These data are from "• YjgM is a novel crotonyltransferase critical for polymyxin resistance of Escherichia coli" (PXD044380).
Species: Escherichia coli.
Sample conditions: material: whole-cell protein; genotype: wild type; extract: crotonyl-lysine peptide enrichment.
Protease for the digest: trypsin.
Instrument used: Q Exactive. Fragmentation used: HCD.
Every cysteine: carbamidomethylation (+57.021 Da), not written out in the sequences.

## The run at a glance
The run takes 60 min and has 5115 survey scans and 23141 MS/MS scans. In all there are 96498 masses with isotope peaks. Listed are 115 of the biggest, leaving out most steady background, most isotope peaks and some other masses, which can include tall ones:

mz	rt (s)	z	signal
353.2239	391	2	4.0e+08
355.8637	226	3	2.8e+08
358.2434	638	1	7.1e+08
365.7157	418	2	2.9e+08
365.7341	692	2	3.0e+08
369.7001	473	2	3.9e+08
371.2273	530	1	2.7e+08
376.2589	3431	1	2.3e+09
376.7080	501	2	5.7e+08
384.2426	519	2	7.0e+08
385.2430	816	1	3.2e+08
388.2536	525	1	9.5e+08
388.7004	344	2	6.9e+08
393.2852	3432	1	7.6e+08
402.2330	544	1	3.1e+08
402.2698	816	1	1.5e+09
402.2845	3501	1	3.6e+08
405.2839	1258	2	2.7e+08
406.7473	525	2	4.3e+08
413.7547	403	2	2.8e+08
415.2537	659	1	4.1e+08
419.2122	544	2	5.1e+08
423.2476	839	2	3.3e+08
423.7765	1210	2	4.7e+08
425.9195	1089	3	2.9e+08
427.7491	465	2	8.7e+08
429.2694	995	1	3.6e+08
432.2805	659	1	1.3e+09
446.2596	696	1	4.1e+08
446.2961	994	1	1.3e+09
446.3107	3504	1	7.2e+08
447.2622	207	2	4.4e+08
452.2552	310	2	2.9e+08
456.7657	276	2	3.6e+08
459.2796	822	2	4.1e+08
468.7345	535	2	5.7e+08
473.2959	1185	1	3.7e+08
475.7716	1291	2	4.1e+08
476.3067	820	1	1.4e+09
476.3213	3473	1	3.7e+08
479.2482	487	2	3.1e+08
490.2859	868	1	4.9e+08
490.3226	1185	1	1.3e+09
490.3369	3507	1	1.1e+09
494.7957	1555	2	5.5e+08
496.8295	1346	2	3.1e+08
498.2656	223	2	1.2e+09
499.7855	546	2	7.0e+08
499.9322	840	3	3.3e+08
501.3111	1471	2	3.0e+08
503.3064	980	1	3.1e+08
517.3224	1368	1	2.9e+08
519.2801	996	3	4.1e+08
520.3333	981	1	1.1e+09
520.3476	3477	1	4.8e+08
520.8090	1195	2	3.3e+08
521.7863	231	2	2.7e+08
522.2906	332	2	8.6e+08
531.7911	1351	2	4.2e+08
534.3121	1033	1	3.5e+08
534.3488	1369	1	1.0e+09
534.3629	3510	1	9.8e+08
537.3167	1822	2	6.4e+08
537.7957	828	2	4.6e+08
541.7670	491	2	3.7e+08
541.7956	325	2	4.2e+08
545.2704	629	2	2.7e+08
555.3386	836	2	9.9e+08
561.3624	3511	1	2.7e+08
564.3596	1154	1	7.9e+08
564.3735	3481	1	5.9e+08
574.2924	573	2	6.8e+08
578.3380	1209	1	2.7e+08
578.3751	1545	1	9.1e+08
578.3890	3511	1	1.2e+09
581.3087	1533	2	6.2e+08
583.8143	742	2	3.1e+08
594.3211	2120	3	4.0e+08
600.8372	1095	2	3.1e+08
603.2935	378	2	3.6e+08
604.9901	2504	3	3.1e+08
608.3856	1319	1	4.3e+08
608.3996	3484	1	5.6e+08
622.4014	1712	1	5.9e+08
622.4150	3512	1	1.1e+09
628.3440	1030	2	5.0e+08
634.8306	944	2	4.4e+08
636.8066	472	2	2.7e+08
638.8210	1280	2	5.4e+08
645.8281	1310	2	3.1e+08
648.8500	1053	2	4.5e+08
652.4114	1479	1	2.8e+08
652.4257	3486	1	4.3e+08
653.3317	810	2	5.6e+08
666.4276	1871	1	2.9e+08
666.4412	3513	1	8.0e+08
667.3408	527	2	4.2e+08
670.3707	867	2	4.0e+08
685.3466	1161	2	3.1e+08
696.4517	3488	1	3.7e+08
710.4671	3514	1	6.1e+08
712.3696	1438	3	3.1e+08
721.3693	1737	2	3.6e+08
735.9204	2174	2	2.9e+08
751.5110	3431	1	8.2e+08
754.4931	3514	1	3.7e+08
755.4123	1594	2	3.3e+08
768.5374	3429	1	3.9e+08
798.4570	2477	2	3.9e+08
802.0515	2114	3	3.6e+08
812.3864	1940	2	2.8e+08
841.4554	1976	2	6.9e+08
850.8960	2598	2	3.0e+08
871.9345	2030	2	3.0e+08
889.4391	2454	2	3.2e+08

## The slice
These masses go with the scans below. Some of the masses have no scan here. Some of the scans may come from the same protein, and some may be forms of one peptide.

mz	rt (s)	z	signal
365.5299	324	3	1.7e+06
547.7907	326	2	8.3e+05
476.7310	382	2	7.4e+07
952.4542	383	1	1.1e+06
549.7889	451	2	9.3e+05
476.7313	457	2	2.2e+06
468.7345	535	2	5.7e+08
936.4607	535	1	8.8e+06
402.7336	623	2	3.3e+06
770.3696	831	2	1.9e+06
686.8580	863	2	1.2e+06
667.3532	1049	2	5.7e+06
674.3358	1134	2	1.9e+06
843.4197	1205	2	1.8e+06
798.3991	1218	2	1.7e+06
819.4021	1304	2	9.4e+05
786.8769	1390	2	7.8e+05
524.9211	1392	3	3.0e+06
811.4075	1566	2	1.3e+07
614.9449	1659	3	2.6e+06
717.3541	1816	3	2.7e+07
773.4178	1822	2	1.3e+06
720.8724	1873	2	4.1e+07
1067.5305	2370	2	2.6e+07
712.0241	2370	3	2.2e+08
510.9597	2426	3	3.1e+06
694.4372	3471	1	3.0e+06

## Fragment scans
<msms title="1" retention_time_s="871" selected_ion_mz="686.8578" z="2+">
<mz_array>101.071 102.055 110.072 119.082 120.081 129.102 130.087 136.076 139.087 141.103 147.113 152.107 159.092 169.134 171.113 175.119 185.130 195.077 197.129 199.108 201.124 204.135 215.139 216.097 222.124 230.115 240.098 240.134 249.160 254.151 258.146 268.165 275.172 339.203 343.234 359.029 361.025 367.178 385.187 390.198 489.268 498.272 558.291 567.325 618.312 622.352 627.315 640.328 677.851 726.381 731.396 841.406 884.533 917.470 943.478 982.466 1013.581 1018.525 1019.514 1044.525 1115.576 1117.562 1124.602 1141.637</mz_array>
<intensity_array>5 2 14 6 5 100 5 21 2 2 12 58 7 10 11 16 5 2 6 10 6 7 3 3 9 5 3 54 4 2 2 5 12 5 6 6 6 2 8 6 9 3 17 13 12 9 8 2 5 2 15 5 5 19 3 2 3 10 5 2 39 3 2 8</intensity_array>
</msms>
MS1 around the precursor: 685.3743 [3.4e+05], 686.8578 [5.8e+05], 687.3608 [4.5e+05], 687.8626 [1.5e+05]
Matched peaks: 102.055 -> a1+, 129.102 -> y1-H2O+, 130.087 -> y1-NH3+, 147.113 -> y1+, 159.092 -> W immonium, 204.135 -> y2+, 240.134 -> b2-H2O+, 258.146 -> b2+, 275.172 -> y3+, 367.178 -> int. PTW-H2O, 385.187 -> int. PTW, 390.198 -> y4+, 489.268 -> y5+, 498.272 -> int. PTWL, 558.291 -> y10++, 618.312 -> y6+, 627.315 -> int. PTWLE, 677.851 -> p-H2O++, 726.381 -> int. PTWLEV, 731.396 -> y7+, 917.470 -> y8+, 1018.525 -> y9+, 1115.576 -> y10+
Rank 1: EKPTWLEVDAGK
P(correct): 0.99
From: Small ribosomal subunit protein uS4 (rpsD, P0A7W0)

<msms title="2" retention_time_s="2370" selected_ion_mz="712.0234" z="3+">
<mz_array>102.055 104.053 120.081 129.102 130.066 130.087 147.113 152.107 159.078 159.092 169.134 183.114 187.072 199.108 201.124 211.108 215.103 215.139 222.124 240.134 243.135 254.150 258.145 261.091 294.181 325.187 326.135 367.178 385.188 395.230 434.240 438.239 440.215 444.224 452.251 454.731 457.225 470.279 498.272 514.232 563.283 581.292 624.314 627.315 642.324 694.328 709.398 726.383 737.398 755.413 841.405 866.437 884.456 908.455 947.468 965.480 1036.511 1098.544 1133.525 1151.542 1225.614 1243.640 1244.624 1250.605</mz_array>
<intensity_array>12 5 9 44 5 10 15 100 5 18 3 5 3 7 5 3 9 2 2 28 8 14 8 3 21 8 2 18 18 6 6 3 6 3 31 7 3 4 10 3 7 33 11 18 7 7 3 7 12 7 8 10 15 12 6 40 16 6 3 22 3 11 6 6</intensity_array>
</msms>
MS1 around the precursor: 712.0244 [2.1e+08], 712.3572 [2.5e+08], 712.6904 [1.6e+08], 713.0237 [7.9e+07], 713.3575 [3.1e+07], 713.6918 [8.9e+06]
Relative to scan 1, the neutral mass is about 761.35 Da heavier. Recurring here: scan 1's b2+ and y1+. Moved by the same mass: that scan's y2+ to 965.480 (y8+ here), y3+ to 1036.511 (y9+ here), y4+ to 1151.542 (y10+ here), y5+ to 1250.605 (y11+ here).
Matched peaks: 102.055 -> a1+, 104.053 -> M immonium, 120.081 -> F immonium, 129.102 -> y1-H2O+, 130.087 -> y1-NH3+, 147.113 -> y1+, 159.078 -> int. GT, 159.092 -> W immonium, 187.072 -> int. DA, 199.108 -> int. PT, 215.103 -> int. VD, 215.139 -> int. LE-CO, 240.134 -> b2-H2O+, 243.135 -> int. LE, 254.150 -> int. GK(+68.03), 258.145 -> b2+, 261.091 -> int. ME, 294.181 -> y2+, 325.187 -> int. AGK(+68.03), 367.178 -> int. PTW-H2O, 385.188 -> int. PTW, 395.230 -> y3+, 434.240 -> y4-H2O+, 438.239 -> b4-H2O+, 440.215 -> int. DAGK(+68.03), 452.251 -> y4+, 454.731 -> y7++, 498.272 -> int. PTWL, 514.232 -> int. GK(+68.03)ME, 563.283 -> y5-H2O+, 581.292 -> y5+, 624.314 -> b5-H2O+, 627.315 -> int. PTWLE, 642.324 -> b5+, 694.328 -> y6-H2O+, 726.383 -> int. PTWLEV, 737.398 -> b6-H2O+, 755.413 -> b6+, 866.437 -> b7-H2O+, 884.456 -> b7+, 908.455 -> y7+, 947.468 -> y8-H2O+, 965.480 -> y8+, 1036.511 -> y9+, 1098.544 -> b9+, 1133.525 -> y10-H2O+, 1151.542 -> y10+, 1250.605 -> y11+
Rank 1: EKPTWLEVDAGK(+68.03)MEGTFK
P(correct): 0.99
From: Small ribosomal subunit protein uS4 (rpsD, P0A7W0)

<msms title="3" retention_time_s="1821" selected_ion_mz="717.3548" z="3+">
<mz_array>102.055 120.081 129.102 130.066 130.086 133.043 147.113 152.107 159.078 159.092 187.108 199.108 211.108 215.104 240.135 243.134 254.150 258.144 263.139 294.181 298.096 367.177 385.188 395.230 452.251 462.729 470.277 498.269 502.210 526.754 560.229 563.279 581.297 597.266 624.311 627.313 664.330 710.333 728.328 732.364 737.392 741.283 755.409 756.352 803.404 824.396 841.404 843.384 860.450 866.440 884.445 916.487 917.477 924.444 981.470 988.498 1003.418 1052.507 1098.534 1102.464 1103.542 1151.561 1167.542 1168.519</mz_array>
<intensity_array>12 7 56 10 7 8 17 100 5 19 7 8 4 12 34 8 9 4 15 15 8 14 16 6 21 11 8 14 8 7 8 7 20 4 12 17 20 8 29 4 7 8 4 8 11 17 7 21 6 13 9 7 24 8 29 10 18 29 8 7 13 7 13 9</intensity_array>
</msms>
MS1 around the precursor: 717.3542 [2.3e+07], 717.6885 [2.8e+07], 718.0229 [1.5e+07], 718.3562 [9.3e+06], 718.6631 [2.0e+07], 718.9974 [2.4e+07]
Compared with scan 2, the neutral mass is about 15.99 Da heavier. Recurring here: that scan's b6+, b7+, b9+, y1+, y2+, y3+, y4+ and y5+. Moved by the same mass, divided by the ion's charge: scan 2's y7+ to 924.444, y7++ to 462.729, y8+ to 981.470, y9+ to 1052.507, y10+ to 1167.542.
Matched peaks: 102.055 -> a1+, 120.081 -> F immonium, 129.102 -> y1-H2O+, 130.086 -> y1-NH3+, 147.113 -> y1+, 159.078 -> int. GT, 159.092 -> W immonium, 187.108 -> int. VD-CO, 199.108 -> int. PT, 215.104 -> int. VD, 240.135 -> b2-H2O+, 243.134 -> int. LE, 254.150 -> int. GK(+68.03), 258.144 -> b2+, 294.181 -> y2+, 367.177 -> int. PTW-H2O, 385.188 -> int. PTW, 395.230 -> y3+, 452.251 -> y4+, 462.729 -> y7++, 498.269 -> int. PTWL, 526.754 -> y9++, 563.279 -> y5-H2O+, 581.297 -> y5+, 624.311 -> b5-H2O+, 627.313 -> int. PTWLE, 664.330 -> y6-CH4SO+, 728.328 -> y6+, 737.392 -> b6-H2O+, 755.409 -> b6+, 841.404 -> b14-NH3++, 860.450 -> y7-CH4SO+, 866.440 -> b7-H2O+, 884.445 -> b7+, 917.477 -> y8-CH4SO+, 924.444 -> y7+, 981.470 -> y8+, 1052.507 -> y9+, 1098.534 -> b9+, 1103.542 -> y10-CH4SO+, 1151.561 -> b10-H2O+, 1167.542 -> y10+
Rank 1: EKPTWLEVDAGK(+68.03)M(+15.99)EGTFK
P(correct): 0.99
From: Small ribosomal subunit protein uS4 (rpsD, P0A7W0)

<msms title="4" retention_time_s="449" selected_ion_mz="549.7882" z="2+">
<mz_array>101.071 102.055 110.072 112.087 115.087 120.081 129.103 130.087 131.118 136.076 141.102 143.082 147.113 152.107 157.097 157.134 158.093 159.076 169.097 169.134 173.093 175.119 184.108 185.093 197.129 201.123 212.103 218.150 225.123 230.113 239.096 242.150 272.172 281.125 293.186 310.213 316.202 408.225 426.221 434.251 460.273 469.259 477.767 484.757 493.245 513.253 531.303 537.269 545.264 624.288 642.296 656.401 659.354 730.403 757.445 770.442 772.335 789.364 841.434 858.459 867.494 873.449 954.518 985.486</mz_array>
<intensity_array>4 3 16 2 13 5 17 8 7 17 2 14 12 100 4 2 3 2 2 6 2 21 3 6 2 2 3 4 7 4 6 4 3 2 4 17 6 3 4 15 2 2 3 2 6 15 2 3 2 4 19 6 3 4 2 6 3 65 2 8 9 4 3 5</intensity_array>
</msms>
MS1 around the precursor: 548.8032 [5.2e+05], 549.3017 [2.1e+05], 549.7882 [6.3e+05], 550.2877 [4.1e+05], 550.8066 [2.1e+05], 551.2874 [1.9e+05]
Matched peaks: 102.055 -> E immonium, 110.072 -> H immonium, 112.087 -> R-NH3 immonium, 120.081 -> F immonium, 158.093 -> y1-NH3+, 175.119 -> y1+, 293.186 -> b2-NH3+, 310.213 -> b2+, 426.221 -> y4+, 493.245 -> y8++, 513.253 -> y5+, 624.288 -> y6-H2O+, 642.296 -> y6+, 772.335 -> y7-NH3+, 789.364 -> y7+, 985.486 -> y8+
Rank 1: LK(+68.03)FESGGHR
P(correct): 0.99
From: Peptide chain release factor 1 (prfA, P0A7I2)

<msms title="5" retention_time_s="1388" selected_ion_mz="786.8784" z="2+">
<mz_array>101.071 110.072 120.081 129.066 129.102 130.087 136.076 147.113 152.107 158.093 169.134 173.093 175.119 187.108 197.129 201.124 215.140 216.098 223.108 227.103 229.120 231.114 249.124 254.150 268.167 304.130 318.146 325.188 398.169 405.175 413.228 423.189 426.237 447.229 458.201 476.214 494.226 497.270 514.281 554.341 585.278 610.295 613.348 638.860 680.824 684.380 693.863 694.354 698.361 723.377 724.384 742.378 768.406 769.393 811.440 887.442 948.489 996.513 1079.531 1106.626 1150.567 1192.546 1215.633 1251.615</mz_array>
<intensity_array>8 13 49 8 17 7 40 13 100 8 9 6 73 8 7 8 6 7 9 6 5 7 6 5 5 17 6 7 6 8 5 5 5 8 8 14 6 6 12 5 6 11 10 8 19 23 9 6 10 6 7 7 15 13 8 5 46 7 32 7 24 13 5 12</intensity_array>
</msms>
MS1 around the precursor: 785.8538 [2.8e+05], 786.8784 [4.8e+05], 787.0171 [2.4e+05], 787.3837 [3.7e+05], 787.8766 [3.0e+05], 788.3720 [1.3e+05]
Matched peaks: 110.072 -> H immonium, 120.081 -> F immonium, 136.076 -> Y immonium, 158.093 -> y1-NH3+, 173.093 -> int. TA, 175.119 -> y1+, 201.124 -> int. VT, 231.114 -> int. FT-H2O, 249.124 -> int. FT, 304.130 -> b3-H2O+, 405.175 -> b4-H2O+, 413.228 -> y3+, 423.189 -> b4+, 476.214 -> b5-H2O+, 494.226 -> b5+, 514.281 -> y4+, 613.348 -> y5+, 684.380 -> y6+, 768.406 -> y7-NH3+, 948.489 -> y8+, 1079.531 -> y9+, 1150.567 -> y10+, 1251.615 -> y11+
Rank 1: SSFTAMYTAVTTHR
P(correct): 0.99
From: Glutathione reductase (gor, P06715)

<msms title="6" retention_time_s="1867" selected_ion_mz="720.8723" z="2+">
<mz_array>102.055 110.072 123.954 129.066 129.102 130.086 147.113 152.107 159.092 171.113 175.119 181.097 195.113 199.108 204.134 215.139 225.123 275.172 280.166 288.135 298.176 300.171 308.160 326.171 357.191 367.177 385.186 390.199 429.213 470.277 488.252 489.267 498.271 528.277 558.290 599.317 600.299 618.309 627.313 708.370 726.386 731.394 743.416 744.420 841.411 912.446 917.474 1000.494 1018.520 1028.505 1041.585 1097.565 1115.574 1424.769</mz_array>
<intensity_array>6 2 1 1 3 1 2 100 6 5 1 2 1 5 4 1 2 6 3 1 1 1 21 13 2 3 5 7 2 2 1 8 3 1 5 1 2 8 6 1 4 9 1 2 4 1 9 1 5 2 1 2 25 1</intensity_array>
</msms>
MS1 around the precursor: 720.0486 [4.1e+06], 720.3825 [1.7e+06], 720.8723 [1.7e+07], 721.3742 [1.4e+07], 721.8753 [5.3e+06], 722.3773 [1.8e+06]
Compared with scan 1, the neutral mass is about 68.03 Da heavier. Shared peaks include scan 1's y4+, y5+, y6+, y7+, y8+, y9+, y10+ and y10++. Shifted by that mass: that scan's b2+ to 326.171.
Matched peaks: 102.055 -> a1+, 129.066 -> int. AG, 129.102 -> y1-H2O+, 130.086 -> y1-NH3+, 147.113 -> y1+, 159.092 -> W immonium, 171.113 -> int. PT-CO, 181.097 -> int. PT-H2O, 199.108 -> int. PT, 204.134 -> y2+, 275.172 -> y3+, 288.135 -> int. TW, 298.176 -> a2+, 300.171 -> int. WL, 308.160 -> b2-H2O+, 326.171 -> b2+, 357.191 -> y7-H2O++, 367.177 -> int. PTW-H2O, 385.186 -> int. PTW, 390.199 -> y4+, 429.213 -> int. WLE, 489.267 -> y5+, 498.271 -> int. PTWL, 558.290 -> y10++, 600.299 -> y6-H2O+, 618.309 -> y6+, 627.313 -> int. PTWLE, 726.386 -> int. PTWLEV, 731.394 -> y7+, 917.474 -> y8+, 1018.520 -> y9+, 1097.565 -> y10-H2O+, 1115.574 -> y10+
Rank 1: EK(+68.03)PTWLEVDAGK
P(correct): 0.99
From: Small ribosomal subunit protein uS4 (rpsD, P0A7W0)

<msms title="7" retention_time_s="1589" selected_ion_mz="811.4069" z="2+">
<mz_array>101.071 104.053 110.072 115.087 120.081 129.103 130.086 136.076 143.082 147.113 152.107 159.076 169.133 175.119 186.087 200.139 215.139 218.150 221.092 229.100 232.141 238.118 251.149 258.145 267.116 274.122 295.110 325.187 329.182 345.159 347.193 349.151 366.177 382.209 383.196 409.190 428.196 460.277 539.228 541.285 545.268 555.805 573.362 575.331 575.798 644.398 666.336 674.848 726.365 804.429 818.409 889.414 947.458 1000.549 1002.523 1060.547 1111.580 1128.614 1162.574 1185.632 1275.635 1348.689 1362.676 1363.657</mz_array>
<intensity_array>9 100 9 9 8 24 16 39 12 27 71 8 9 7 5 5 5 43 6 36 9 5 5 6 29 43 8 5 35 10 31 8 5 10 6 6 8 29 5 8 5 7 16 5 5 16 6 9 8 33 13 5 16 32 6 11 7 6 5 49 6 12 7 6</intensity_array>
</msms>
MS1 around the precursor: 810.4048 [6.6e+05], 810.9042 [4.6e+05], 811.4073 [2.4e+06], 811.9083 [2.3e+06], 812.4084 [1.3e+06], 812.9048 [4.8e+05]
Matched peaks: 101.071 -> Q immonium, 104.053 -> M immonium, 115.087 -> a2+, 129.103 -> y1-H2O+, 130.086 -> y1-NH3+, 136.076 -> Y immonium, 143.082 -> b2+, 147.113 -> y1+, 186.087 -> int. GQ, 200.139 -> y2-H2O+, 218.150 -> y2+, 221.092 -> int. YG, 267.116 -> int. MY-CO, 274.122 -> b3+, 295.110 -> int. MY, 325.187 -> int. QK(+68.03), 329.182 -> y3-H2O+, 345.159 -> int. CAL, 347.193 -> y3+, 349.151 -> int. YGQ, 382.209 -> int. GQK(+68.03), 428.196 -> int. K(+68.03)CA, 460.277 -> y4+, 545.268 -> int. YGQK(+68.03), 555.805 -> y9-H2O++, 573.362 -> y5+, 644.398 -> y6+, 666.336 -> y11-NH3++, 674.848 -> y11++, 804.429 -> y7+, 1000.549 -> y8+, 1111.580 -> y9-NH3+, 1128.614 -> y9+, 1185.632 -> y10+, 1275.635 -> b11+, 1348.689 -> y11+
Rank 1: AAMYGQK(+68.03)CALIEAK
P(correct): 0.99
From: Glutathione reductase (gor, P06715)

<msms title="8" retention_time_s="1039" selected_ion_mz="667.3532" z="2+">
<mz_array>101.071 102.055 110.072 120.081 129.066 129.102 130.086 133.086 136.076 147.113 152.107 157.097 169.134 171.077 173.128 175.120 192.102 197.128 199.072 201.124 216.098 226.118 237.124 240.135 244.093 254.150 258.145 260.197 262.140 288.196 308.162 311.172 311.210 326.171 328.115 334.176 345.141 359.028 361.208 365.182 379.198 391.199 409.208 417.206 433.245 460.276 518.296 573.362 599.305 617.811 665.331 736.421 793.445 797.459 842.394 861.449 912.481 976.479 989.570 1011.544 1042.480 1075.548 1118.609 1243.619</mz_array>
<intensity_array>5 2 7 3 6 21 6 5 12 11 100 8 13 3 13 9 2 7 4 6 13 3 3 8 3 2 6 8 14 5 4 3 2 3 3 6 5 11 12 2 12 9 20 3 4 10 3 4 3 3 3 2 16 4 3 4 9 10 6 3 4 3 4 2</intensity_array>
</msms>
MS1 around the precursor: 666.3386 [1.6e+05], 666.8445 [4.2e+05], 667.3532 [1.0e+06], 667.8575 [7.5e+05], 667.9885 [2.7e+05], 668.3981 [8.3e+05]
Matched peaks: 102.055 -> E immonium, 129.102 -> y1-H2O+, 130.086 -> y1-NH3+, 136.076 -> Y immonium, 147.113 -> y1+, 199.072 -> b2-NH3+, 216.098 -> b2+, 262.140 -> y2+, 328.115 -> b3-NH3+, 334.176 -> int. GYI, 345.141 -> b3+, 361.208 -> y3+, 433.245 -> int. GYIV, 460.276 -> y4+, 573.362 -> y5+, 736.421 -> y6+, 793.445 -> y7+, 989.570 -> y8+, 1118.609 -> y9+
Rank 1: TNEK(+68.03)GYIVVDK
P(correct): 0.99
From: Glutathione reductase (gor, P06715)

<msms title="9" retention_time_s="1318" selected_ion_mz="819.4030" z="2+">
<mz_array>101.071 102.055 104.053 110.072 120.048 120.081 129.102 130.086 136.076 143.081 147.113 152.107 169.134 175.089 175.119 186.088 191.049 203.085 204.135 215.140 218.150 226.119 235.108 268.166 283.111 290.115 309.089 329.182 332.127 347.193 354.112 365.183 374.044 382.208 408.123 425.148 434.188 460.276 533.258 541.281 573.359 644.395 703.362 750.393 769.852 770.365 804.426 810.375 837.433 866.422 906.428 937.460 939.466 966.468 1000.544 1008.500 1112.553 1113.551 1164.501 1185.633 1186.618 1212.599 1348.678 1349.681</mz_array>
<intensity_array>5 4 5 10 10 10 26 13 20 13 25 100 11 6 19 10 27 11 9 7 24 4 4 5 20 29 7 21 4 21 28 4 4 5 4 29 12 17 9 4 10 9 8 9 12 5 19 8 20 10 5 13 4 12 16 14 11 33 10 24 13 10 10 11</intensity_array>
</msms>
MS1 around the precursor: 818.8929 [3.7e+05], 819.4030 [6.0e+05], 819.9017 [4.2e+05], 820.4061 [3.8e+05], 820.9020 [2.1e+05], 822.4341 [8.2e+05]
Compared with scan 7, this peptide measures about 15.99 Da heavier. The peaks in common include scan 7's y3+, y4+, y5+, y6+, y7+, y8+, y10+ and y11+. Shifted by that mass: that scan's b3+ to 290.115.
Matched peaks: 101.071 -> Q immonium, 102.055 -> E immonium, 104.053 -> M immonium, 129.102 -> y1-H2O+, 130.086 -> y1-NH3+, 136.076 -> Y immonium, 143.081 -> b2+, 147.113 -> y1+, 218.150 -> y2+, 226.119 -> b3-CH4SO+, 290.115 -> b3+, 329.182 -> y3-H2O+, 347.193 -> y3+, 382.208 -> int. GQK(+68.03), 460.276 -> y4+, 541.281 -> int. K(+68.03)CAL, 573.359 -> y5+, 644.395 -> y6+, 804.426 -> y7+, 1000.544 -> y8+, 1185.633 -> y10+, 1348.678 -> y11+, 1349.681 -> y11+ isotope
Rank 1: AAM(+15.99)YGQK(+68.03)CALIEAK
P(correct): 0.99
From: Glutathione reductase (gor, P06715)

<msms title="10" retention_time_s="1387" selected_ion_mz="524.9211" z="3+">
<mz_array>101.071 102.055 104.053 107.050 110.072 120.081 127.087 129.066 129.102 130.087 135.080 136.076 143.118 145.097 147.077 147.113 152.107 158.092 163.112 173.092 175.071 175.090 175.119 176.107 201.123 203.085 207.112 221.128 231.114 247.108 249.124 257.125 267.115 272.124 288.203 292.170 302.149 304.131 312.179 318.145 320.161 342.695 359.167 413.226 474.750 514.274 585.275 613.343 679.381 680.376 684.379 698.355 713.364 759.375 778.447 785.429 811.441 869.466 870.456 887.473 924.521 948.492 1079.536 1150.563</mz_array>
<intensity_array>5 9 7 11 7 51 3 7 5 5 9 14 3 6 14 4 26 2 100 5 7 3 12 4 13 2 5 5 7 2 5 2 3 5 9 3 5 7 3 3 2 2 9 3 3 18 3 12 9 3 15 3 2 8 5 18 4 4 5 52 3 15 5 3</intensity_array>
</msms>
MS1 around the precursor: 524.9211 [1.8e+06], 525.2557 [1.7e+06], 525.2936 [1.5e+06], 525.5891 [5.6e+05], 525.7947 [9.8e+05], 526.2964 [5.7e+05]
Same neutral mass as scan 5, in a different charge state and at about the same time. Shared peaks include that scan's y1+, y3+, y4+, y5+, y6+, y8+, y9+ and y10+.
Matched peaks: 104.053 -> M immonium, 110.072 -> H immonium, 120.081 -> F immonium, 136.076 -> Y immonium, 147.077 -> a2+, 158.092 -> y1-NH3+, 175.071 -> b2+, 175.119 -> y1+, 249.124 -> y4-NH3++, 302.149 -> int. FTA-H2O, 304.131 -> b3-H2O+, 312.179 -> y2+, 320.161 -> int. FTA, 342.695 -> y6++, 413.226 -> y3+, 474.750 -> y8++, 514.274 -> y4+, 613.343 -> y5+, 684.379 -> y6+, 785.429 -> y7+, 948.492 -> y8+, 1079.536 -> y9+, 1150.563 -> y10+
Rank 1: SSFTAMYTAVTTHR
P(correct): 0.99
From: Glutathione reductase (gor, P06715)

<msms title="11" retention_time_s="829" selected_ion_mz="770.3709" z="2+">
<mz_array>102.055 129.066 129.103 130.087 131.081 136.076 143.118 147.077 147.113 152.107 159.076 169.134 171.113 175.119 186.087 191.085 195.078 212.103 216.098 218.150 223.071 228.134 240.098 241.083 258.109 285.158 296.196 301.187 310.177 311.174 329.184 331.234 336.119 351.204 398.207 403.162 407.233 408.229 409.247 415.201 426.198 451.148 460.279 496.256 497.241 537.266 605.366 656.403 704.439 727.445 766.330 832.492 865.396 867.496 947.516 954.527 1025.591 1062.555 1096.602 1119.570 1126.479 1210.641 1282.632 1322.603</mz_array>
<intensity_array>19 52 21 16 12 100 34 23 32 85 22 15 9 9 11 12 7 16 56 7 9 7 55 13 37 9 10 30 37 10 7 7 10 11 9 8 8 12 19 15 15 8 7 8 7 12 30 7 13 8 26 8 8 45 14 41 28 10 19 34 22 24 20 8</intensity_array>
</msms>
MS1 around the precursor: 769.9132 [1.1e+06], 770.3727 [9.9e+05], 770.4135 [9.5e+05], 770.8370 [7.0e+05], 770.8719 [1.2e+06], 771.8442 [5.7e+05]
Matched peaks: 102.055 -> a1+, 129.103 -> y1-H2O+, 130.087 -> y1-NH3+, 136.076 -> Y immonium, 147.113 -> y1+, 240.098 -> b2-H2O+, 241.083 -> b2-NH3+, 258.109 -> b2+, 310.177 -> y2+, 336.119 -> int. YGD, 403.162 -> b3-H2O+, 409.247 -> y3+, 451.148 -> int. YGDD, 605.366 -> y4+, 704.439 -> y5+, 832.492 -> y6+, 947.516 -> y7+, 1062.555 -> y8+, 1119.570 -> y9+, 1282.632 -> y10+
Rank 1: EQYGDDQVK(+68.03)VYK
P(correct): 0.99
From: Glutathione reductase (gor, P06715)

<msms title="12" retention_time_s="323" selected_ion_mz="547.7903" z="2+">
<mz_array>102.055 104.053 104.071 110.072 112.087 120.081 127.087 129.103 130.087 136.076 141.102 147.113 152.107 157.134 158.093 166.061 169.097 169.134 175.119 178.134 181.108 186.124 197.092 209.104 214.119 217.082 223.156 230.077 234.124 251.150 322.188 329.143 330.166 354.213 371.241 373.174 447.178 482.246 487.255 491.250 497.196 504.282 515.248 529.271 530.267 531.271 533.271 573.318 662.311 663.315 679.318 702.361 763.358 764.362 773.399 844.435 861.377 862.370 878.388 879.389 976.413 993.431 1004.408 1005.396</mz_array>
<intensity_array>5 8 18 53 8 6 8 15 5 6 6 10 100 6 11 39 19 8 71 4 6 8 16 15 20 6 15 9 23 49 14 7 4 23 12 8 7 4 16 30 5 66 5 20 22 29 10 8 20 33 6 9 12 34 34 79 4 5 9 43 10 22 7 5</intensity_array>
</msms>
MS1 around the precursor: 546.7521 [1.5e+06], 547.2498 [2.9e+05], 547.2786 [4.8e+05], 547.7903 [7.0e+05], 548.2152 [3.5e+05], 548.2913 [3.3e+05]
Matched peaks: 102.055 -> E immonium, 104.053 -> M immonium, 110.072 -> H immonium, 112.087 -> R-NH3 immonium, 158.093 -> y1-NH3+, 175.119 -> y1+, 223.156 -> a2+, 251.150 -> b2+, 322.188 -> b3+, 354.213 -> y2-NH3+, 371.241 -> y2+, 482.246 -> y8-H2O++, 491.250 -> y8++, 573.318 -> y4+, 702.361 -> y5+, 773.399 -> y6+, 844.435 -> y7+
Rank 1: IHAAEMAK(+68.03)R
P(correct): 0.99
From: Peptide chain release factor 1 (prfA, P0A7I2)

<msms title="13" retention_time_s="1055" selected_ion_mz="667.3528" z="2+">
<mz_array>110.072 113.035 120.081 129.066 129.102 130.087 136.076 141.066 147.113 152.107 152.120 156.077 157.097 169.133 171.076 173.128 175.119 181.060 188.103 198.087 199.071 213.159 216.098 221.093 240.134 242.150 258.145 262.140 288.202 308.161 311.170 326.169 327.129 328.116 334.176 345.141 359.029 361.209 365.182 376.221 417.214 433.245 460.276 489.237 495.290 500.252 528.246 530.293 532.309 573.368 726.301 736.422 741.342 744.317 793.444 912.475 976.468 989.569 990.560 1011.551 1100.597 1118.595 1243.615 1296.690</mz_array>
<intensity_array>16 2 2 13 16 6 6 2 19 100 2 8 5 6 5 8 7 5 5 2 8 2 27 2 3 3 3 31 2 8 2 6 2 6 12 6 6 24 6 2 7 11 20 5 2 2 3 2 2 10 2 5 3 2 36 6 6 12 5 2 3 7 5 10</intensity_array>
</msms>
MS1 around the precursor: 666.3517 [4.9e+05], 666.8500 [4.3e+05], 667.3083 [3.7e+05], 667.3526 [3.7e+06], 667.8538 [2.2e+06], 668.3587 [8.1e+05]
The same precursor as scan 8 and at about the same time. The peaks in common include that scan's b3+, y1+, y2+, y3+, y4+, y6+, y7+ and y8+.
Matched peaks: 129.102 -> y1-H2O+, 130.087 -> y1-NH3+, 136.076 -> Y immonium, 147.113 -> y1+, 188.103 -> a2+, 198.087 -> b2-H2O+, 199.071 -> b2-NH3+, 213.159 -> int. IV, 216.098 -> b2+, 221.093 -> int. GY, 262.140 -> y2+, 308.161 -> int. EK(+68.03)-H2O, 326.169 -> int. EK(+68.03), 327.129 -> b3-H2O+, 328.116 -> b3-NH3+, 334.176 -> int. GYI, 345.141 -> b3+, 361.209 -> y3+, 376.221 -> int. YIV, 417.214 -> int. K(+68.03)GY, 433.245 -> int. GYIV, 460.276 -> y4+, 495.290 -> y8++, 736.422 -> y6+, 744.317 -> b6-NH3+, 793.444 -> y7+, 989.569 -> y8+, 1100.597 -> y9-H2O+
Rank 1: TNEK(+68.03)GYIVVDK
P(correct): 0.99
From: Glutathione reductase (gor, P06715)

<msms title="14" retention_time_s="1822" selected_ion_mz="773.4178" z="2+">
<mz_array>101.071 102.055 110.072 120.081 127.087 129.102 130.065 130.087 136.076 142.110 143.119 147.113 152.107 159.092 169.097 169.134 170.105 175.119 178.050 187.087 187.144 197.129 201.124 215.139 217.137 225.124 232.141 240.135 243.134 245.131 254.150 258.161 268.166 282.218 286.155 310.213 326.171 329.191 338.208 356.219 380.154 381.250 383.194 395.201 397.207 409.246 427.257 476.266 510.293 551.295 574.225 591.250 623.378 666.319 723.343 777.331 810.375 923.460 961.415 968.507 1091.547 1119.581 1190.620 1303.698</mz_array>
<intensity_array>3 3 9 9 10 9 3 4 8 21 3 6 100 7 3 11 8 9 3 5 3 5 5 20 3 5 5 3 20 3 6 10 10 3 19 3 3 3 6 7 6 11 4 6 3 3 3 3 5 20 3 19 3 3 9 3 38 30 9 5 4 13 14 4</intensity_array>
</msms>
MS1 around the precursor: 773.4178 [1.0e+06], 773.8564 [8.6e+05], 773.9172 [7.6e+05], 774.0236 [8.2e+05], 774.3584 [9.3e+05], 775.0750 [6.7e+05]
Matched peaks: 102.055 -> a1+, 136.076 -> Y immonium, 175.119 -> y1+, 215.139 -> a2+, 225.124 -> b2-H2O+, 232.141 -> y2+, 243.134 -> b2+, 338.208 -> b3-H2O+, 356.219 -> b3+, 381.250 -> int. IAK(+68.03), 395.201 -> y3+, 409.246 -> b4-H2O+, 427.257 -> b4+, 551.295 -> y5+, 623.378 -> b5+, 666.319 -> y6+, 723.343 -> y7+, 810.375 -> y8+, 923.460 -> y9+, 1119.581 -> y10+, 1190.620 -> y11+, 1303.698 -> y12+
Rank 1: EIIAK(+68.03)ISGDGVYGR
P(correct): 0.99
From: Peptide chain release factor 1 (prfA, P0A7I2)

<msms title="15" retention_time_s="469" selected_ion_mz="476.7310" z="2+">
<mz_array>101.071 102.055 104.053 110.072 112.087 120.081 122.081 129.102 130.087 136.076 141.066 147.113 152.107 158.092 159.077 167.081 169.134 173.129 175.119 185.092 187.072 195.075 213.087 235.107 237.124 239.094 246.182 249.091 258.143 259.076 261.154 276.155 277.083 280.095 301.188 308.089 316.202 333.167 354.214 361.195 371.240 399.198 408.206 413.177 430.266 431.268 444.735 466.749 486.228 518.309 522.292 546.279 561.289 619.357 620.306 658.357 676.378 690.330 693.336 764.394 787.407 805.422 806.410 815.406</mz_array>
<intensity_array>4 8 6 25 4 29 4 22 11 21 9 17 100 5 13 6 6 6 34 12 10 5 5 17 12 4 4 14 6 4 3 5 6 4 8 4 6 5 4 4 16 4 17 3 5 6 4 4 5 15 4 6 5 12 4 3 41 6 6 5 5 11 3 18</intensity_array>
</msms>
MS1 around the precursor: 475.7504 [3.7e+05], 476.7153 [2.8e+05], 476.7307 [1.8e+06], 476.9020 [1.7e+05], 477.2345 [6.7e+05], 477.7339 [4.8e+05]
Matched peaks: 102.055 -> E immonium, 104.053 -> M immonium, 112.087 -> R-NH3 immonium, 120.081 -> F immonium, 158.092 -> y1-NH3+, 175.119 -> y1+, 213.087 -> b2-CH4SO+, 249.091 -> a2+, 259.076 -> b2-H2O+, 277.083 -> b2+, 354.214 -> y2-NH3+, 371.240 -> y2+, 444.735 -> p-CH4SO++, 518.309 -> y3+, 619.357 -> y4+, 676.378 -> y5+, 787.407 -> y6-H2O+, 805.422 -> y6+
Rank 1: M(+15.99)EGTFK(+68.03)R
P(correct): 0.99
From: Small ribosomal subunit protein uS4 (rpsD, P0A7W0)

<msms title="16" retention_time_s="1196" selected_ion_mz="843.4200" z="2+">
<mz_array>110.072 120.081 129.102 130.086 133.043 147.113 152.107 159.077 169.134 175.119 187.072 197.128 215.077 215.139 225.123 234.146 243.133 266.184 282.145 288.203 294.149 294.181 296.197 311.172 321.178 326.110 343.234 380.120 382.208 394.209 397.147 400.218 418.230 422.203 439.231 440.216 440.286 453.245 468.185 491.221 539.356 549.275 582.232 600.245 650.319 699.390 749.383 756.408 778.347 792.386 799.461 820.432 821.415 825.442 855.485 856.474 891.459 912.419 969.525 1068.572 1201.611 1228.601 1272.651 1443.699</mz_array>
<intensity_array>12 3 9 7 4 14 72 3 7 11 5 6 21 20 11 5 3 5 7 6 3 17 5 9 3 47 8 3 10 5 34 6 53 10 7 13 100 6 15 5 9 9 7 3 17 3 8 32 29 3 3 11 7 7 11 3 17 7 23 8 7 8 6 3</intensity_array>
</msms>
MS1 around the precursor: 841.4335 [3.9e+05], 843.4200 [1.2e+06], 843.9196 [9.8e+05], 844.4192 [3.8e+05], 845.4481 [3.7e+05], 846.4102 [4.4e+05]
Matched peaks: 129.102 -> y1-H2O+, 130.086 -> y1-NH3+, 133.043 -> C(cam) immonium, 147.113 -> y1+, 215.139 -> a2+, 225.123 -> b2-H2O+, 243.133 -> b2+, 282.145 -> b3-H2O+, 343.234 -> y2+, 440.216 -> b5-H2O+, 440.286 -> y3+, 539.356 -> y4+, 600.245 -> b6-H2O+, 699.390 -> y5+, 756.408 -> y6+, 855.485 -> y7+, 912.419 -> b9-H2O+, 969.525 -> y8+, 1068.572 -> y9+, 1228.601 -> y10+, 1443.699 -> y13+
Rank 1: ELGGTCVNVGCVPK(+68.03)K
P(correct): 0.99
From: Glutathione reductase (gor, P06715)

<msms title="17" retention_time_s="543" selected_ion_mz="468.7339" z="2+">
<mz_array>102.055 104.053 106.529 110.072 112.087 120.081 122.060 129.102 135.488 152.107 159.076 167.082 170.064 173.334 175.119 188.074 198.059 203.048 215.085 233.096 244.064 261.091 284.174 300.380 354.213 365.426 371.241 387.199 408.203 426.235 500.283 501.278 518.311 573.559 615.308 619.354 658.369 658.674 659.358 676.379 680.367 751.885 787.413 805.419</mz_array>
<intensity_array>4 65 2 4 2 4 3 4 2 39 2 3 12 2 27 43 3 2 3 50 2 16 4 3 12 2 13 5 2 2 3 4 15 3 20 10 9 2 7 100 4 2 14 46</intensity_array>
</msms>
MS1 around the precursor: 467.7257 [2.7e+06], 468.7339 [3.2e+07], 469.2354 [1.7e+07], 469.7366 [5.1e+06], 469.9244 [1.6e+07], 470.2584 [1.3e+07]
Relative to scan 15, this peptide measures about 15.99 Da lighter. Recurring here: that scan's y1+, y2+, y3+, y4+, y5+ and y6+. Moved by the same mass: scan 15's b2+ to 261.091.
Matched peaks: 102.055 -> E immonium, 104.053 -> M immonium, 112.087 -> R-NH3 immonium, 120.081 -> F immonium, 159.076 -> int. GT, 175.119 -> y1+, 233.096 -> a2+, 261.091 -> b2+, 354.213 -> y2-NH3+, 371.241 -> y2+, 501.278 -> y3-NH3+, 518.311 -> y3+, 619.354 -> y4+, 658.369 -> y5-H2O+, 659.358 -> y5-NH3+, 676.379 -> y5+, 787.413 -> y6-H2O+, 805.419 -> y6+
Rank 1: MEGTFK(+68.03)R
P(correct): 0.99
From: Small ribosomal subunit protein uS4 (rpsD, P0A7W0)

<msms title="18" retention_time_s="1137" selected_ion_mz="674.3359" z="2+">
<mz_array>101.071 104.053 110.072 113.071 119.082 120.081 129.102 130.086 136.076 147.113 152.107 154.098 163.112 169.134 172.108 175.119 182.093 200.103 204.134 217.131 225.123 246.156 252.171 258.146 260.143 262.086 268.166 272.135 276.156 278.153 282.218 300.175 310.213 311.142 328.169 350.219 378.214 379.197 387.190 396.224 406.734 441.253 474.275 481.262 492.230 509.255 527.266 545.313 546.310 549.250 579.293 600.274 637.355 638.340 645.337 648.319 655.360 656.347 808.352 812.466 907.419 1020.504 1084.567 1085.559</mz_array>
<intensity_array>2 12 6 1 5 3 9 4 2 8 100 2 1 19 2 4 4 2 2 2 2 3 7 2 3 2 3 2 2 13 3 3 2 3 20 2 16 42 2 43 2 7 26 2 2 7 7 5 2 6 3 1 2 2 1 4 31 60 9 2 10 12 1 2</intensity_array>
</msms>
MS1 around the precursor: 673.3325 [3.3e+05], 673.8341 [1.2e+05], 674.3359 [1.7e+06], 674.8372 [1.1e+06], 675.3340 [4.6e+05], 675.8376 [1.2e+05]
Matched peaks: 104.053 -> M immonium, 129.102 -> y1-H2O+, 130.086 -> y1-NH3+, 147.113 -> y1+, 258.146 -> y2-H2O+, 276.156 -> y2+, 300.175 -> a2+, 311.142 -> b2-NH3+, 328.169 -> b2+, 387.190 -> y3-H2O+, 441.253 -> b3+, 492.230 -> y4+, 549.250 -> y5+, 648.319 -> y6+, 808.352 -> y7+, 907.419 -> y8+, 1020.504 -> y9+
Rank 1: MK(+68.03)LVCVGSEEK
P(correct): 0.99
From: Glutathione reductase (gor, P06715)

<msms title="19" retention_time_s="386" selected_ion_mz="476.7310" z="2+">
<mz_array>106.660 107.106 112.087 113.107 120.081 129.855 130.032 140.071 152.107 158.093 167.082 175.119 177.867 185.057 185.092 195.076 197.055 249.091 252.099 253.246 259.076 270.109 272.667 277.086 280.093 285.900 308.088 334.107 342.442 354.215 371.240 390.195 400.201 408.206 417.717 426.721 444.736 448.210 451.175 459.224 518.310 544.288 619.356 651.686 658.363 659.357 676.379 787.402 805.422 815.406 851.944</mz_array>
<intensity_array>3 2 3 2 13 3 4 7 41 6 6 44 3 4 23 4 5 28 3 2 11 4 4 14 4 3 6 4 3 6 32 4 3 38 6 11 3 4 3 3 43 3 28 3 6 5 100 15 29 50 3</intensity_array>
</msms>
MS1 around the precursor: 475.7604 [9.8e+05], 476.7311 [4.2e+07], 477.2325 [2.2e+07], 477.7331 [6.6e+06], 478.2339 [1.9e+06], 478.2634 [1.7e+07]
The same precursor as scan 15. Shared peaks include that scan's b2+, y1+, y2+, y3+, y4+, y5+ and y6+.
Matched peaks: 112.087 -> R-NH3 immonium, 120.081 -> F immonium, 158.093 -> y1-NH3+, 175.119 -> y1+, 249.091 -> a2+, 259.076 -> b2-H2O+, 270.109 -> b3-CH4SO+, 277.086 -> b2+, 334.107 -> b3+, 354.215 -> y2-NH3+, 371.240 -> y2+, 444.736 -> p-CH4SO++, 518.310 -> y3+, 619.356 -> y4+, 658.363 -> y5-H2O+, 659.357 -> y5-NH3+, 676.379 -> y5+, 805.422 -> y6+
Rank 1: M(+15.99)EGTFK(+68.03)R
P(correct): 0.99
From: Small ribosomal subunit protein uS4 (rpsD, P0A7W0)

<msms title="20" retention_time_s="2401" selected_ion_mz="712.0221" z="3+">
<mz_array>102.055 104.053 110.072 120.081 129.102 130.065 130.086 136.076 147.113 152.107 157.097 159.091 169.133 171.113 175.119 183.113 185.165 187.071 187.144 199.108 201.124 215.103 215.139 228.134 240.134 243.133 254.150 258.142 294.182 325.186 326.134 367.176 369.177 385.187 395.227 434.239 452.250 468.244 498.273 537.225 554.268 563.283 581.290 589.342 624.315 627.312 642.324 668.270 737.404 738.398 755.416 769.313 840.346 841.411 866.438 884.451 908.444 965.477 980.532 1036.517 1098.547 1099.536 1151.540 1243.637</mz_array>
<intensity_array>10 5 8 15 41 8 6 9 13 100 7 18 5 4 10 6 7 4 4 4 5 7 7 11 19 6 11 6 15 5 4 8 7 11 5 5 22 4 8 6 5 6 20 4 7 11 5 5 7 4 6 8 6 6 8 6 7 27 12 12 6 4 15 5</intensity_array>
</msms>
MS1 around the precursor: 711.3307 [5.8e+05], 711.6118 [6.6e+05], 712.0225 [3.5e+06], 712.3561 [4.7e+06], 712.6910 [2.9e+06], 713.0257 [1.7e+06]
Same precursor as scan 2. Shared peaks include that scan's y2+, y3+, y4+, y5+, y7+, y8+, y9+ and y10+.
Matched peaks: 102.055 -> a1+, 104.053 -> M immonium, 120.081 -> F immonium, 129.102 -> y1-H2O+, 130.086 -> y1-NH3+, 147.113 -> y1+, 159.091 -> W immonium, 171.113 -> int. PT-CO, 187.071 -> int. DA, 199.108 -> int. PT, 215.103 -> int. VD, 215.139 -> int. LE-CO, 240.134 -> b2-H2O+, 243.133 -> int. LE, 254.150 -> int. GK(+68.03), 258.142 -> b2+, 294.182 -> y2+, 325.186 -> int. AGK(+68.03), 367.176 -> int. PTW-H2O, 385.187 -> int. PTW, 395.227 -> y3+, 434.239 -> y4-H2O+, 452.250 -> y4+, 498.273 -> int. PTWL, 563.283 -> y5-H2O+, 581.290 -> y5+, 624.315 -> b5-H2O+, 627.312 -> int. PTWLE, 642.324 -> b5+, 737.404 -> b6-H2O+, 755.416 -> b6+, 866.438 -> b7-H2O+, 884.451 -> b7+, 908.444 -> y7+, 965.477 -> y8+, 1036.517 -> y9+, 1098.547 -> b9+, 1151.540 -> y10+
Rank 1: EKPTWLEVDAGK(+68.03)MEGTFK
P(correct): 0.99
From: Small ribosomal subunit protein uS4 (rpsD, P0A7W0)

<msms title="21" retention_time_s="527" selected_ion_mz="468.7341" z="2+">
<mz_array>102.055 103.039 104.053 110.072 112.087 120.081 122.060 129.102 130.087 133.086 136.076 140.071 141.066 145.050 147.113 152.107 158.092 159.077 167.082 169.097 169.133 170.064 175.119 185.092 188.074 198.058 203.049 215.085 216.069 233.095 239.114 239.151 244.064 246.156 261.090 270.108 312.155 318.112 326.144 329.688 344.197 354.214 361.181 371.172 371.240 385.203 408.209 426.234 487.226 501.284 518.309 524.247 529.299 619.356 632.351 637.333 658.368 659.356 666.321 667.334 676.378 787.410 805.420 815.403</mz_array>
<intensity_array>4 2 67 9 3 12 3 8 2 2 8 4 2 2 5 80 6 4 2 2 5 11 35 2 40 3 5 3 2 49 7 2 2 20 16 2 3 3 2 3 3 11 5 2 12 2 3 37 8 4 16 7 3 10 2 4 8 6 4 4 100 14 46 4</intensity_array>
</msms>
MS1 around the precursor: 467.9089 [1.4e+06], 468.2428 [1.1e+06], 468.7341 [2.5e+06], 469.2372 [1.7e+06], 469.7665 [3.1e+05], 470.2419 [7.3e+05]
The same precursor as scan 17 and at about the same time. Shared peaks include scan 17's b2+, y1+, y2+, y3+, y4+, y5+ and y6+.
Matched peaks: 102.055 -> E immonium, 104.053 -> M immonium, 112.087 -> R-NH3 immonium, 120.081 -> F immonium, 141.066 -> int. GT-H2O, 158.092 -> y1-NH3+, 159.077 -> int. GT, 175.119 -> y1+, 233.095 -> a2+, 261.090 -> b2+, 318.112 -> b3+, 329.688 -> y5-H2O++, 344.197 -> int. FK(+68.03), 354.214 -> y2-NH3+, 371.240 -> y2+, 501.284 -> y3-NH3+, 518.309 -> y3+, 619.356 -> y4+, 658.368 -> y5-H2O+, 659.356 -> y5-NH3+, 676.378 -> y5+, 787.410 -> y6-H2O+, 805.420 -> y6+
Rank 1: MEGTFK(+68.03)R
P(correct): 0.99
From: Small ribosomal subunit protein uS4 (rpsD, P0A7W0)

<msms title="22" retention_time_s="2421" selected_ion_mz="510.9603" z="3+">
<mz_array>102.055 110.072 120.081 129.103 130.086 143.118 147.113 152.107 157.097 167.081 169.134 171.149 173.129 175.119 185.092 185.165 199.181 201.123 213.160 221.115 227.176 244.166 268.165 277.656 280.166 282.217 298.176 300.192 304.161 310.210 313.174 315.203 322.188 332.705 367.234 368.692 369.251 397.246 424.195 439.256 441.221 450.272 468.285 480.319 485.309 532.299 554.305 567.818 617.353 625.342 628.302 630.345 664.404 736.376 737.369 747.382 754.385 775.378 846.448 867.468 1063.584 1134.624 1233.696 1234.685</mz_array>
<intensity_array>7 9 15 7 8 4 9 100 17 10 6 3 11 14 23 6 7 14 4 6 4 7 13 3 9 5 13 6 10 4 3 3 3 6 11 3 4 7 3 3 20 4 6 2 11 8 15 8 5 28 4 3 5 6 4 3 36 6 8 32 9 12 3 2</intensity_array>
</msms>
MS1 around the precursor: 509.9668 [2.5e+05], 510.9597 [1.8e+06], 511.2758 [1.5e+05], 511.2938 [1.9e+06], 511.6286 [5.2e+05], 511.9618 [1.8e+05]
Matched peaks: 102.055 -> E immonium, 110.072 -> H immonium, 157.097 -> a2+, 167.081 -> b2-H2O+, 173.129 -> int. SI-CO, 175.119 -> y1+, 185.092 -> b2+, 185.165 -> int. IV-CO, 201.123 -> int. SI, 213.160 -> int. IV, 221.115 -> y3++, 268.165 -> int. AK(+68.03), 277.656 -> y4++, 280.166 -> b3-H2O+, 282.217 -> int. K(+68.03)L-CO, 298.176 -> b3+, 300.192 -> int. SIV, 304.161 -> y2+, 310.210 -> int. K(+68.03)L, 313.174 -> y5++, 322.188 -> int. ALH, 332.705 -> b6++, 367.234 -> int. VAK(+68.03), 368.692 -> y6-H2O++, 369.251 -> a4+, 397.246 -> b4+, 424.195 -> y3-NH3+, 439.256 -> int. K(+68.03)LE, 441.221 -> y3+, 450.272 -> b5-H2O+, 468.285 -> b5+, 480.319 -> int. IVAK(+68.03), 532.299 -> y8++, 554.305 -> y4+, 567.818 -> y9++, 617.353 -> y10++, 625.342 -> y5+, 664.404 -> b6+, 736.376 -> y6-H2O+, 754.385 -> y6+, 867.468 -> y7+, 1063.584 -> y8+, 1134.624 -> y9+, 1233.696 -> y10+
Rank 1: PSIVAK(+68.03)LEALHER
P(correct): 0.90
From: Peptide chain release factor 1 (prfA, P0A7I2)

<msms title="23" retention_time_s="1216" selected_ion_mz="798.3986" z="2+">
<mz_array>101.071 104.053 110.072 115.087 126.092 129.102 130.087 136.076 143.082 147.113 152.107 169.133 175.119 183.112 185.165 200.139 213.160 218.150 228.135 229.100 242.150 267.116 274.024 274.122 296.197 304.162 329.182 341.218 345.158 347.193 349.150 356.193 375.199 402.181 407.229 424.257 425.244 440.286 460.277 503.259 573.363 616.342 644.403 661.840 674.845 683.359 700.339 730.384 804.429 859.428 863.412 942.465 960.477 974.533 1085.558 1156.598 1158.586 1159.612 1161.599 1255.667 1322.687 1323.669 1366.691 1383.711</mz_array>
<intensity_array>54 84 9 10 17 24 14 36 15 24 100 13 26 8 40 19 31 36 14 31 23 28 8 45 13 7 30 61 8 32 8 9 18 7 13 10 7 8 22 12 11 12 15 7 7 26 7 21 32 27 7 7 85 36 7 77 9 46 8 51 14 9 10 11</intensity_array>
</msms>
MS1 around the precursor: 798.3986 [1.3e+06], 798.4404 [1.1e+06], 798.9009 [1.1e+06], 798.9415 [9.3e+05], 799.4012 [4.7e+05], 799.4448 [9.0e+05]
Against scan 7, this peptide measures about 26.02 Da lighter. Recurring here: that scan's b3+, y1+, y2+, y3+, y4+, y5+, y6+ and y7+. Shifted by that mass, divided by the ion's charge: scan 7's y8+ to 974.533, y10+ to 1159.612, y11+ to 1322.687, y11++ to 661.840.
Matched peaks: 101.071 -> Q immonium, 104.053 -> M immonium, 115.087 -> a2+, 126.092 -> K(ac)-NH3 immonium, 129.102 -> y1-H2O+, 130.087 -> y1-NH3+, 136.076 -> Y immonium, 143.082 -> b2+, 147.113 -> y1+, 200.139 -> y2-H2O+, 218.150 -> y2+, 274.122 -> b3+, 329.182 -> y3-H2O+, 345.158 -> int. CAL, 347.193 -> y3+, 349.150 -> int. YGQ, 356.193 -> int. GQK(+42.01), 402.181 -> int. K(+42.01)CA, 460.277 -> y4+, 573.363 -> y5+, 644.403 -> y6+, 661.840 -> y11++, 804.429 -> y7+, 974.533 -> y8+, 1085.558 -> y9-NH3+, 1159.612 -> y10+, 1322.687 -> y11+
Rank 1: AAMYGQK(+42.01)CALIEAK
P(correct): 0.90
From: Glutathione reductase (gor, P06715)

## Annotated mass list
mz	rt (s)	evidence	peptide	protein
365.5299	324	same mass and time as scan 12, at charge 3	IHAAEMAK(+68.03)R	prfA
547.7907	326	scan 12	IHAAEMAK(+68.03)R	prfA
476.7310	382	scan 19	M(+15.99)EGTFK(+68.03)R	rpsD
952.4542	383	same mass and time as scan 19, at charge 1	M(+15.99)EGTFK(+68.03)R	rpsD
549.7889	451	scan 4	LK(+68.03)FESGGHR	prfA
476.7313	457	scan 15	M(+15.99)EGTFK(+68.03)R	rpsD
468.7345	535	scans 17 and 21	MEGTFK(+68.03)R	rpsD
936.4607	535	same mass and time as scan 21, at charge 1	MEGTFK(+68.03)R	rpsD
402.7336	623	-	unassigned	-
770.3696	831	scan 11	EQYGDDQVK(+68.03)VYK	gor
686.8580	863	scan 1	EKPTWLEVDAGK	rpsD
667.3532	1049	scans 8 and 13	TNEK(+68.03)GYIVVDK	gor
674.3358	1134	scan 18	MK(+68.03)LVCVGSEEK	gor
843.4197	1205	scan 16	ELGGTCVNVGCVPK(+68.03)K	gor
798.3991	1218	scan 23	AAMYGQK(+42.01)CALIEAK	gor
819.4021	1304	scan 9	AAM(+15.99)YGQK(+68.03)CALIEAK	gor
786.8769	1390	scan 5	SSFTAMYTAVTTHR	gor
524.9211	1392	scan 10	SSFTAMYTAVTTHR	gor
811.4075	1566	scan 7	AAMYGQK(+68.03)CALIEAK	gor
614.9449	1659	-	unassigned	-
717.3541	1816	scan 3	EKPTWLEVDAGK(+68.03)M(+15.99)EGTFK	rpsD
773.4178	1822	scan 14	EIIAK(+68.03)ISGDGVYGR	prfA
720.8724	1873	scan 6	EK(+68.03)PTWLEVDAGK	rpsD
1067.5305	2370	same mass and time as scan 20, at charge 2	EKPTWLEVDAGK(+68.03)MEGTFK	rpsD
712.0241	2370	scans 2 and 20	EKPTWLEVDAGK(+68.03)MEGTFK	rpsD
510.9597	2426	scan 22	PSIVAK(+68.03)LEALHER	prfA
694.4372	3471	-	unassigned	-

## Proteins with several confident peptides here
- Scans 1, 2, 3, 6, 15, 17, 19, 20 and 21: 3 peptides of Small ribosomal subunit protein uS4 (rpsD, P0A7W0). These scans cover residues 166-184 of its 206 residues.
- Scans 4, 12, 14 and 22: 4 peptides of Peptide chain release factor 1 (prfA, P0A7I2). These scans cover residues 3-15, 161-183 and 278-286 of its 360 residues.
- Scans 5, 7, 8, 9, 10, 11, 13, 16, 18 and 23: 6 peptides of Glutathione reductase (gor, P06715). These scans cover residues 23-51, 279-289, 361-386 and 391-401 of its 450 residues.